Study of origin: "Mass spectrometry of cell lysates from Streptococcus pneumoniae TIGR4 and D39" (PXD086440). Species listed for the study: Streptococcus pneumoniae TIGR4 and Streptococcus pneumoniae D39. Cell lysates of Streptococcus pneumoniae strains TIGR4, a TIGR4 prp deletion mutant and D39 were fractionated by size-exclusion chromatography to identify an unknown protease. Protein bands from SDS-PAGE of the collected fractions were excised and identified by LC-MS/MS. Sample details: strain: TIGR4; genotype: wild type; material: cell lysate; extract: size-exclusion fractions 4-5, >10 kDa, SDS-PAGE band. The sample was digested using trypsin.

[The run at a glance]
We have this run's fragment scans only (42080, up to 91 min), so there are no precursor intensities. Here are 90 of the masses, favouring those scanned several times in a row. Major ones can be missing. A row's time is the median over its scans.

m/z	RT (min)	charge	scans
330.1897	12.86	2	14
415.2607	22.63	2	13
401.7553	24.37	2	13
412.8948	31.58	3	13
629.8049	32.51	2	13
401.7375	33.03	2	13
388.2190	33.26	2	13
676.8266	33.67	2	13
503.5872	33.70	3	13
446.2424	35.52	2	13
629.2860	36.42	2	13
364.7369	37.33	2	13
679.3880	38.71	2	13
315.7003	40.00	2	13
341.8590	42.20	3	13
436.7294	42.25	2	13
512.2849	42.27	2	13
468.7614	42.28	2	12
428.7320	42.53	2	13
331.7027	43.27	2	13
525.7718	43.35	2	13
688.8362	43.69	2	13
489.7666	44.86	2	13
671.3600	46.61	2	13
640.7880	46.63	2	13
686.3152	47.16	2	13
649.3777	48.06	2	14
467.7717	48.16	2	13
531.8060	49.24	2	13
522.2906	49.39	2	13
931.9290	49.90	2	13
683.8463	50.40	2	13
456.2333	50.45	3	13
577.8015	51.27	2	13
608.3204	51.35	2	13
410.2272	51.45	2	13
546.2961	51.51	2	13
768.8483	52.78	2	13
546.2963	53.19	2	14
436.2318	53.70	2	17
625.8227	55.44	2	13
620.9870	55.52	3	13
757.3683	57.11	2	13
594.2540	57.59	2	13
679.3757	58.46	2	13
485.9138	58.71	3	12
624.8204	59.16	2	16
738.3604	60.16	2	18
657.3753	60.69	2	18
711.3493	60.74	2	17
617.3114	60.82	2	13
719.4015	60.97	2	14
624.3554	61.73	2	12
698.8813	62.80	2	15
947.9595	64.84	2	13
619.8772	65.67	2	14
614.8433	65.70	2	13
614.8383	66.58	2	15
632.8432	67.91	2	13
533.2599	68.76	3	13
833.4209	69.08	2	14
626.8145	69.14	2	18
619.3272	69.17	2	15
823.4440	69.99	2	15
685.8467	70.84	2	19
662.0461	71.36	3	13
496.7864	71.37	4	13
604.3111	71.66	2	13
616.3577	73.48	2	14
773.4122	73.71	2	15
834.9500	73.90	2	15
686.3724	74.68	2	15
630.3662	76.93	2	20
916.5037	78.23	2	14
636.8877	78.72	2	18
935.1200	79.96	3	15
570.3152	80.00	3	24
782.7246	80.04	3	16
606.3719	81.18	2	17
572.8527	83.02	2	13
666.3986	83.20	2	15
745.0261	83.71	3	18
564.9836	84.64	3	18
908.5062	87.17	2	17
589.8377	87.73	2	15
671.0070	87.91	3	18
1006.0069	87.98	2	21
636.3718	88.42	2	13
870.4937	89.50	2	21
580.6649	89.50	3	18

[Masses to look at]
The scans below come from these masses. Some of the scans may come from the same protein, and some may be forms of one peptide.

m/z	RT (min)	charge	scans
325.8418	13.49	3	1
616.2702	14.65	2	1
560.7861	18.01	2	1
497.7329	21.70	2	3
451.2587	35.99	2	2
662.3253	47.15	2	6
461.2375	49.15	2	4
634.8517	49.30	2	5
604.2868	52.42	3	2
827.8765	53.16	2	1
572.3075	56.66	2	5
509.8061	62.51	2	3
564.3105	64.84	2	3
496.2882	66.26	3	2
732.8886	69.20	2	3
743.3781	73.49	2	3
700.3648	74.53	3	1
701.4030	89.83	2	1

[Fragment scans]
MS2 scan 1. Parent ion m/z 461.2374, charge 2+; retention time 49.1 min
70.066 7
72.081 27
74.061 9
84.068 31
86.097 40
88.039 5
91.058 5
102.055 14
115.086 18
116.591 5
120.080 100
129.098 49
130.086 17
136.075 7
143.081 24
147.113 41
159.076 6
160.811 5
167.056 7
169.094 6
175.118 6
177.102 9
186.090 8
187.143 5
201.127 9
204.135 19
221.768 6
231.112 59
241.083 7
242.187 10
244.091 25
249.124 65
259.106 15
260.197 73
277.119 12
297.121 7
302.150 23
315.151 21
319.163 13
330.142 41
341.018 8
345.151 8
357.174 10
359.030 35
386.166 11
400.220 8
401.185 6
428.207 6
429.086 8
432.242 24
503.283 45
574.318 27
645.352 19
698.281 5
Candidates:
- EFAAAGDLK - 0.99
Source protein: Chaperone protein DnaJ (dnaJ, P95830)
Fragment ions: {"120.080": "imm(F)", "260.197": "y2", "249.124": "a2", "503.283": "y5", "330.142": "b3-H2O", "147.113": "y1", "86.097": "imm(L/I)", "574.318": "y6", "244.091": "int(AGD)", "143.081": "int(AA)", "432.242": "y4", "645.352": "y7", "115.086": "int(AA-CO)", "130.086": "y1-NH3", "259.106": "b2-H2O", "102.055": "a1", "277.119": "b2", "242.187": "y2-H2O", "357.174": "int(AGDL)", "401.185": "b4-H2O", "88.039": "imm(D)"}

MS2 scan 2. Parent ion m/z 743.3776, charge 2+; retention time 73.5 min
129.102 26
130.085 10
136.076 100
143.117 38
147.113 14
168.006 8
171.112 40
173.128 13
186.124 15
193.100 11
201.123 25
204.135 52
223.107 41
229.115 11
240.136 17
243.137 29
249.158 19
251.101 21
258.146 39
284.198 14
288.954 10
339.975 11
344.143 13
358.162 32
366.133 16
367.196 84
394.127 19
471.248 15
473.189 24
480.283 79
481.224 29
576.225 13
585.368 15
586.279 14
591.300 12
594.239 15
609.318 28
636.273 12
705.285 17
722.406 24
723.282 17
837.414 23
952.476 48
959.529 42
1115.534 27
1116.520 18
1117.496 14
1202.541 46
Candidates:
- LGISYDDLELYGK - 0.99
Source protein: Formate--tetrahydrofolate ligase (fhs, Q97QI2)
Fragment ions: {"136.076": "imm(Y)", "367.196": "y3", "480.283": "y4", "204.135": "y2", "952.476": "y8", "1202.541": "y10", "223.107": "int(SY-CO)", "171.112": "b2", "258.146": "int(GIS)", "143.117": "a2", "358.162": "int(DLE)", "243.137": "int(LE)", "609.318": "y5", "1115.534": "y9", "129.102": "y1-H2O", "201.123": "int(IS)", "722.406": "y6", "473.189": "int(DDLE)", "251.101": "int(SY)", "394.127": "int(YDD)", "240.136": "int(GIS-H2O)", "366.133": "int(SYD)", "186.124": "y2-H2O", "471.248": "int(DLEL)", "147.113": "y1", "284.198": "b3", "173.128": "int(IS-CO)", "130.085": "y1-NH3"}

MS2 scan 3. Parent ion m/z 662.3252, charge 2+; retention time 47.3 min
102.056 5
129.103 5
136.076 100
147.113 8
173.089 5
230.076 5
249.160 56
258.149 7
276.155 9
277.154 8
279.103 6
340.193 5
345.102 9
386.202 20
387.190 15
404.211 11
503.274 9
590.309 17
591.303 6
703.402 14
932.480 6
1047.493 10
Candidates:
- LYDNDLSVQEK - 0.99
Source protein: Formate--tetrahydrofolate ligase (fhs, Q97QI2)
Fragment ions: {"136.076": "imm(Y)", "249.160": "a2", "386.202": "y3-H2O", "590.309": "y5", "387.190": "y3-NH3", "703.402": "y6", "404.211": "y3", "1047.493": "y9", "345.102": "int(DND)", "503.274": "y4", "276.155": "y2", "277.154": "b2", "147.113": "y1", "258.149": "y2-H2O", "932.480": "y8", "230.076": "int(DN)", "129.103": "y1-H2O", "102.056": "imm(E)"}

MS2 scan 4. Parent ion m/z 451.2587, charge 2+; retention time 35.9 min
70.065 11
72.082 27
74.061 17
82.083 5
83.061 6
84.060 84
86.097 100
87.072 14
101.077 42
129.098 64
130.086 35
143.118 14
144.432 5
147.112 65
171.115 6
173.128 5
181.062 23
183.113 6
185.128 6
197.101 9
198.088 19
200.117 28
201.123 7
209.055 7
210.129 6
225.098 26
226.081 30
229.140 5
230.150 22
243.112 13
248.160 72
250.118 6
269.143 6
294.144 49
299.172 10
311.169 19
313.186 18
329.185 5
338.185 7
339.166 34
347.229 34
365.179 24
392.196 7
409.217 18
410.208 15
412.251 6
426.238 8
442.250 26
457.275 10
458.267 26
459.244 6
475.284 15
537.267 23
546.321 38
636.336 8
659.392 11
Candidates:
- QNLAQVTK - 0.99
Source protein: ATP-cone domain-containing protein (SPD_0680, A0A0H2ZMP4)
Fragment ions: {"86.097": "imm(L/I)", "248.160": "y2", "147.112": "y1", "546.321": "y5", "130.086": "y1-NH3", "339.166": "b3-NH3", "347.229": "y3", "226.081": "b2-NH3", "72.082": "imm(V)", "225.098": "b2-H2O", "458.267": "y4-NH3", "442.250": "precursor-H2O²⁺", "537.267": "b5-H2O", "230.150": "y2-H2O", "409.217": "b4-H2O", "313.186": "int(LAQ)", "74.061": "imm(T)", "475.284": "y4", "410.208": "b4-NH3", "243.112": "b2", "299.172": "int(NLA)", "457.275": "y4-H2O", "636.336": "b6-H2O", "338.185": "b3-H2O", "201.123": "int(VT)", "185.128": "int(LA)", "183.113": "int(VT-H2O)", "412.251": "int(LAQV)", "229.140": "y4-H2O²⁺", "173.128": "int(VT-CO)"}

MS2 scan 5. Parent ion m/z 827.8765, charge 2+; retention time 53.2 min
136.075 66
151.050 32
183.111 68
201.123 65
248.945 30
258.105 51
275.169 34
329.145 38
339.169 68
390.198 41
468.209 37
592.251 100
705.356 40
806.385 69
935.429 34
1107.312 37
Candidates:
- EVQEAYETLSDDQK - 0.90
Source protein: Chaperone protein DnaJ (dnaJ, P95830)
Fragment ions: {"592.251": "y5", "806.385": "y7", "339.169": "b3-H2O", "136.075": "imm(Y)", "201.123": "a2", "258.105": "int(QE)", "390.198": "y3", "329.145": "int(QEA)", "468.209": "b4-H2O", "275.169": "y2", "935.429": "y8"}

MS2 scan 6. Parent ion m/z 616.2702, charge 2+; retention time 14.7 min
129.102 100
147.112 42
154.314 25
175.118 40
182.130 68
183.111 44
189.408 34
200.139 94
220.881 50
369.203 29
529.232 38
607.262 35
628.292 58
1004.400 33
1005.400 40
Candidates:
- QVTC[Carbamidomethyl]DVC[Carbamidomethyl]HGR - 0.99
Source protein: Chaperone protein DnaJ (dnaJ, P95830)
Fragment ions: {"200.139": "a2", "628.292": "y5", "175.118": "y1", "1005.400": "y8 isotope", "529.232": "y4", "607.262": "precursor-H2O²⁺", "1004.400": "y8", "369.203": "y3"}

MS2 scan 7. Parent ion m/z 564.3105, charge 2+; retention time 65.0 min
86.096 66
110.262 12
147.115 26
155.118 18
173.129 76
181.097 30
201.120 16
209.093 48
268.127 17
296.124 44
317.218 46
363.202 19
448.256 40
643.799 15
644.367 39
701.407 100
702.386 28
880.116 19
Candidates:
- EPSLGPVMGIK - 0.99
Source protein: Formate--tetrahydrofolate ligase (fhs, Q97QI2)
Fragment ions: {"701.407": "y7", "86.096": "imm(L/I)", "209.093": "b2-H2O", "317.218": "y3", "296.124": "b3-H2O", "448.256": "y4", "644.367": "y6", "147.115": "y1"}

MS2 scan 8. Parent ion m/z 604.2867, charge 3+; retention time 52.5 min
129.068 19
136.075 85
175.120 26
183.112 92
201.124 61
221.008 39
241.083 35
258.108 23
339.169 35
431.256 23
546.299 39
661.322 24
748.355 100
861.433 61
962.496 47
Relative to scan 5, the neutral mass is about 156.10 Da heavier. Moved by the same mass: that scan's y3 to 546.299 (y4 here), y5 to 748.355 (y6 here), y7 to 962.496 (y8 here).
Candidates:
- EVQEAYETLSDDQKR - 0.90
Source protein: Chaperone protein DnaJ (dnaJ, P95830)
Fragment ions: {"748.355": "y6", "136.075": "imm(Y)", "861.433": "y7", "201.124": "a2", "962.496": "y8", "546.299": "y4", "339.169": "b3-H2O", "175.120": "y1", "661.322": "y5", "258.108": "int(QE)"}

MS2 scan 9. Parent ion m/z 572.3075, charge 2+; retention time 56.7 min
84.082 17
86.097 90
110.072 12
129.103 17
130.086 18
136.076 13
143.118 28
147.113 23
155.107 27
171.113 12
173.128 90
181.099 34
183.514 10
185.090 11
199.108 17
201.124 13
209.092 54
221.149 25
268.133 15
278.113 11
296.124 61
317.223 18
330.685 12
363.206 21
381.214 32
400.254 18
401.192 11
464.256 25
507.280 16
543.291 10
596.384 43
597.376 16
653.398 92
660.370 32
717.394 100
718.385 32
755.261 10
Relative to scan 7, the neutral mass is about 15.99 Da heavier. The peaks in common include scan 7's y1 and y3. Moved by the same mass: that scan's y4 to 464.256, y6 to 660.370, y7 to 717.394.
Candidates:
- EPSLGPVM[Oxidation]GIK - 0.99
Source protein: Formate--tetrahydrofolate ligase (fhs, Q97QI2)
Fragment ions: {"717.394": "y7", "653.398": "y7-CH4SO", "173.128": "int(SL-CO)", "86.097": "imm(L/I)", "296.124": "b3-H2O", "209.092": "b2-H2O", "660.370": "y6", "143.118": "int(LG-CO)", "464.256": "y4", "147.113": "y1", "400.254": "y4-CH4SO", "130.086": "y1-NH3", "317.223": "y3", "199.108": "a2", "84.082": "imm(K-NH3)", "129.103": "y1-H2O", "201.124": "int(SL)", "171.113": "int(LG)", "330.685": "y6²⁺", "185.090": "int(PS)"}

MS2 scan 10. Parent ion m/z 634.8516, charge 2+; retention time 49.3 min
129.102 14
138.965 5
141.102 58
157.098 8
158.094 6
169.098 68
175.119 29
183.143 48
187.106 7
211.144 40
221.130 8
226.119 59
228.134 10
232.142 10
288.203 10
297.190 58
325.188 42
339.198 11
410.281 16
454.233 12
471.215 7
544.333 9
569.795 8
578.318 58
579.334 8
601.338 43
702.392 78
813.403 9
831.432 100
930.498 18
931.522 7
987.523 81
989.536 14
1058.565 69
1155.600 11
Candidates:
- IPAGVETGQQIR - 0.99
Source protein: Chaperone protein DnaJ (dnaJ, P95830)
Fragment ions: {"831.432": "y7", "987.523": "y9", "702.392": "y6", "1058.565": "y10", "169.098": "int(PA)", "226.119": "int(PAG)", "578.318": "y11²⁺", "141.102": "int(PA-CO)", "601.338": "y5", "325.188": "int(PAGV)", "211.144": "b2", "175.119": "y1", "930.498": "y8", "129.102": "int(GV-CO)", "454.233": "int(PAGVE)", "339.198": "b4", "1155.600": "y11", "288.203": "y2", "228.134": "int(AGV)", "569.795": "y11-NH3²⁺", "157.098": "int(GV)", "158.094": "y1-NH3"}

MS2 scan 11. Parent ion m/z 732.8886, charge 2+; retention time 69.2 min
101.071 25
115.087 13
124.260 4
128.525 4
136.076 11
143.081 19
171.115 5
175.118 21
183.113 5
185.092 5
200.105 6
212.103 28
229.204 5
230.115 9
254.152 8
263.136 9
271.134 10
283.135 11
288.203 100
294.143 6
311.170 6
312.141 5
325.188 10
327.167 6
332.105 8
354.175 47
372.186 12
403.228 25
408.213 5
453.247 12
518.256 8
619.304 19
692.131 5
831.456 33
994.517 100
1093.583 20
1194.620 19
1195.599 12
Candidates:
- AAQTVYVLTDDLR - 0.99
Source protein: ATP-cone domain-containing protein (SPD_0680, A0A0H2ZMP4)
Fragment ions: {"994.517": "y8", "288.203": "y2", "354.175": "b4-H2O", "831.456": "y7", "212.103": "int(QT-H2O)", "101.071": "imm(Q)", "403.228": "y3", "175.118": "y1", "1093.583": "y9", "619.304": "y5", "143.081": "b2", "115.087": "a2", "372.186": "b4", "453.247": "b5-H2O", "136.076": "imm(Y)", "230.115": "int(QT)", "263.136": "int(VY)", "518.256": "y4"}

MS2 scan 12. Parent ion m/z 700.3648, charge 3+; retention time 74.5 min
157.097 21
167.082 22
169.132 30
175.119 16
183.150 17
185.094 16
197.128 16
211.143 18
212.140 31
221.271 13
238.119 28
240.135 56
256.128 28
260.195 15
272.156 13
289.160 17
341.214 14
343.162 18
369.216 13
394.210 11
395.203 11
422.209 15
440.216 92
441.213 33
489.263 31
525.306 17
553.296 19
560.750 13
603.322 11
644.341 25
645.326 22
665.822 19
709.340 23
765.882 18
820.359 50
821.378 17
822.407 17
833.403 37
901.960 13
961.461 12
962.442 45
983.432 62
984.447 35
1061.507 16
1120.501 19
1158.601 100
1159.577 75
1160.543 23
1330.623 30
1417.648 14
Candidates:
- LSPSAILSPLHYTATEENR - 0.90
Source protein: Competence-induced protein Ccs4 (SPD_0186, A0A0H2ZMA6)
Fragment ions: {"983.432": "y8", "820.359": "y7", "1330.623": "y11", "709.340": "y12²⁺", "1120.501": "y9", "665.822": "y11²⁺", "765.882": "y13²⁺", "822.407": "y14²⁺", "289.160": "y2", "175.119": "y1", "1417.648": "y12", "560.750": "y9²⁺"}

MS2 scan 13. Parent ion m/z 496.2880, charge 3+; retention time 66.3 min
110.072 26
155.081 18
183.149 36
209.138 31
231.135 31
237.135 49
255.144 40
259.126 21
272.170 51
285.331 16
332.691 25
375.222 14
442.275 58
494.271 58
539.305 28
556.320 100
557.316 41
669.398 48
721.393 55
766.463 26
Candidates:
- HVTVGLGGPLNGIPR - 0.99
Source protein: Formate--tetrahydrofolate ligase (fhs, Q97QI2)
Fragment ions: {"556.320": "y5", "442.275": "y4", "494.271": "b5", "721.393": "b8", "272.170": "y2", "237.135": "b2", "669.398": "y6", "255.144": "y2-NH3", "209.138": "a2", "766.463": "y7", "110.072": "imm(H)", "332.691": "b7²⁺", "155.081": "int(GP)", "375.222": "y7-NH3²⁺"}

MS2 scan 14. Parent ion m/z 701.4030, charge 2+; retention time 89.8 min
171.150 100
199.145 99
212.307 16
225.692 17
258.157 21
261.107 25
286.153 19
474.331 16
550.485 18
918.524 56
Candidates:
- VVVWSEVETLLK - 0.90
Source protein: Competence-induced protein Ccs4 (SPD_0186, A0A0H2ZMA6)
Fragment ions: {"171.150": "a2", "199.145": "b2", "918.524": "y8", "286.153": "int(VW)", "474.331": "y4"}

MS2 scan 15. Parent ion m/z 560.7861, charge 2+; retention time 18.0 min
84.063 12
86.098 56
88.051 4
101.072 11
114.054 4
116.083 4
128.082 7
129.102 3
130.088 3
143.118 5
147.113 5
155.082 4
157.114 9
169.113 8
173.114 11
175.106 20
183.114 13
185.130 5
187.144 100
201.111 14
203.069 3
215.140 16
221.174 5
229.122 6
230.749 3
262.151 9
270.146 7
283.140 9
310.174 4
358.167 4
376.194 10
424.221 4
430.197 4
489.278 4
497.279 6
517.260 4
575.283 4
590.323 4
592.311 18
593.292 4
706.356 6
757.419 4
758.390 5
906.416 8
Candidates:
- TIAENPANYK - 0.99
Source protein: Formate--tetrahydrofolate ligase (fhs, Q97QI2)
Fragment ions: {"187.144": "a2", "86.098": "imm(L/I)", "592.311": "y5", "215.140": "b2", "283.140": "int(NPA)", "706.356": "y6", "147.113": "y1", "185.130": "int(IA)", "575.283": "y5-NH3", "424.221": "y3", "310.174": "y2", "129.102": "y1-H2O", "130.088": "y1-NH3"}

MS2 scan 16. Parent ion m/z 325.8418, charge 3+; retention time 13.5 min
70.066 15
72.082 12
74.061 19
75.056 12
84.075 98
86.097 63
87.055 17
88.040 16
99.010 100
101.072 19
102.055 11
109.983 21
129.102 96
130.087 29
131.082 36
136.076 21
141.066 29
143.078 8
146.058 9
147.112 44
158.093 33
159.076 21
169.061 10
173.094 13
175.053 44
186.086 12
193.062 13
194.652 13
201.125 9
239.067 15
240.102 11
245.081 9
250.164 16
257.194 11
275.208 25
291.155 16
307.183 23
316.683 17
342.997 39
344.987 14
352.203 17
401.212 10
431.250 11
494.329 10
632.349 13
Candidates:
- NASADEIKK - 0.99
Source protein: Chaperone protein DnaJ (dnaJ, P95830)
Fragment ions: {"129.102": "y1-H2O", "86.097": "imm(L/I)", "147.112": "y1", "158.093": "a2", "130.087": "y1-NH3", "275.208": "y2", "74.061": "y1²⁺", "352.203": "y6²⁺", "87.055": "a1", "316.683": "y5²⁺", "250.164": "y4-H2O²⁺", "88.040": "imm(D)", "632.349": "y5", "194.652": "y3²⁺", "186.086": "b2", "102.055": "imm(E)", "257.194": "y2-H2O", "169.061": "b2-NH3"}

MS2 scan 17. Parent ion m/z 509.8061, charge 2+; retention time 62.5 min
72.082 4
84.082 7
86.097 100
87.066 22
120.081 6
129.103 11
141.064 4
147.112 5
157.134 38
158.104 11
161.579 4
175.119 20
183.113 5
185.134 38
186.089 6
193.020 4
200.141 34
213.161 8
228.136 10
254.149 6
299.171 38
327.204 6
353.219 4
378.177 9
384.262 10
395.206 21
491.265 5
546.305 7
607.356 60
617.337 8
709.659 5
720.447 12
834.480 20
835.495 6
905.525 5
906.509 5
Candidates:
- LANIVIGYR - 0.99
Source protein: Formate--tetrahydrofolate ligase (fhs, Q97QI2)
Fragment ions: {"86.097": "imm(L/I)", "607.356": "y5", "157.134": "a2", "299.171": "b3", "200.141": "int(NI-CO)", "395.206": "y3", "834.480": "y7", "175.119": "y1", "720.447": "y6", "228.136": "int(NI)", "378.177": "y3-NH3", "213.161": "int(IV)", "186.089": "int(AN)", "327.204": "int(NIV)", "491.265": "y4-NH3", "905.525": "y8", "72.082": "imm(V)"}

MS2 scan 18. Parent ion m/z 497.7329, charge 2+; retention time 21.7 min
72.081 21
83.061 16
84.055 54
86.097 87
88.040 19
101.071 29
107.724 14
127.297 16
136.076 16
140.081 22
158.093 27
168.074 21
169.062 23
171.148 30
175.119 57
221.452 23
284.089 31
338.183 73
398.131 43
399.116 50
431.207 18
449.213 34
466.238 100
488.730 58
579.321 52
Candidates:
- QGDDLQYR - 0.99
Source protein: Chaperone protein DnaJ (dnaJ, P95830)
Fragment ions: {"466.238": "y3", "86.097": "imm(L/I)", "338.183": "y2", "488.730": "precursor-H2O²⁺", "175.119": "y1", "579.321": "y4", "399.116": "b4-NH3", "398.131": "b4-H2O", "449.213": "y3-NH3", "284.089": "b3-NH3", "101.071": "a1", "158.093": "a2", "169.062": "b2-NH3", "168.074": "b2-H2O", "88.040": "imm(D)", "136.076": "imm(Y)"}

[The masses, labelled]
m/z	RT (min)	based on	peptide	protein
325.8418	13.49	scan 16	NASADEIKK	dnaJ
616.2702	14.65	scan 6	QVTC[Carbamidomethyl]DVC[Carbamidomethyl]HGR	dnaJ
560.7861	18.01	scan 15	TIAENPANYK	fhs
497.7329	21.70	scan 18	QGDDLQYR	dnaJ
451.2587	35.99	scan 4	QNLAQVTK	ATP-cone domain-containing protein (A0A0H2ZMP4)
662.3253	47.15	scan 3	LYDNDLSVQEK	fhs
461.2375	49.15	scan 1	EFAAAGDLK	dnaJ
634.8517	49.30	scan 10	IPAGVETGQQIR	dnaJ
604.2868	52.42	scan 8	EVQEAYETLSDDQKR	dnaJ
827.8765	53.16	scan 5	EVQEAYETLSDDQK	dnaJ
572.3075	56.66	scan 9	EPSLGPVM[Oxidation]GIK	fhs
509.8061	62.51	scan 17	LANIVIGYR	fhs
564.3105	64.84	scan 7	EPSLGPVMGIK	fhs
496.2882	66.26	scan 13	HVTVGLGGPLNGIPR	fhs
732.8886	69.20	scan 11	AAQTVYVLTDDLR	ATP-cone domain-containing protein (A0A0H2ZMP4)
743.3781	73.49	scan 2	LGISYDDLELYGK	fhs
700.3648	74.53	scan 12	LSPSAILSPLHYTATEENR	Competence-induced protein Ccs4 (A0A0H2ZMA6)
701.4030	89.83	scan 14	VVVWSEVETLLK	Competence-induced protein Ccs4 (A0A0H2ZMA6)

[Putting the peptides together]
- Scans 1, 5, 6, 8, 10, 16 and 18: 7 peptides of Chaperone protein DnaJ (dnaJ, P95830). These scans cover residues 15-23, 48-62, 117-124, 188-197, 224-235 and 351-359 of its 378 residues.
- Scans 2, 3, 7, 9, 13, 15 and 17: 6 peptides of Formate--tetrahydrofolate ligase (fhs, Q97QI2). These scans cover residues 23-35, 95-105, 176-190, 219-227, 426-435 and 437-447 of its 556 residues.
- Scans 4 and 11: 2 peptides of ATP-cone domain-containing protein (SPD_0680, A0A0H2ZMP4). These scans cover residues 25-45 of its 112 residues.
- Scans 12 and 14: 2 peptides of Competence-induced protein Ccs4 (SPD_0186, A0A0H2ZMA6). These scans cover residues 443-461 and 482-493 of its 512 residues.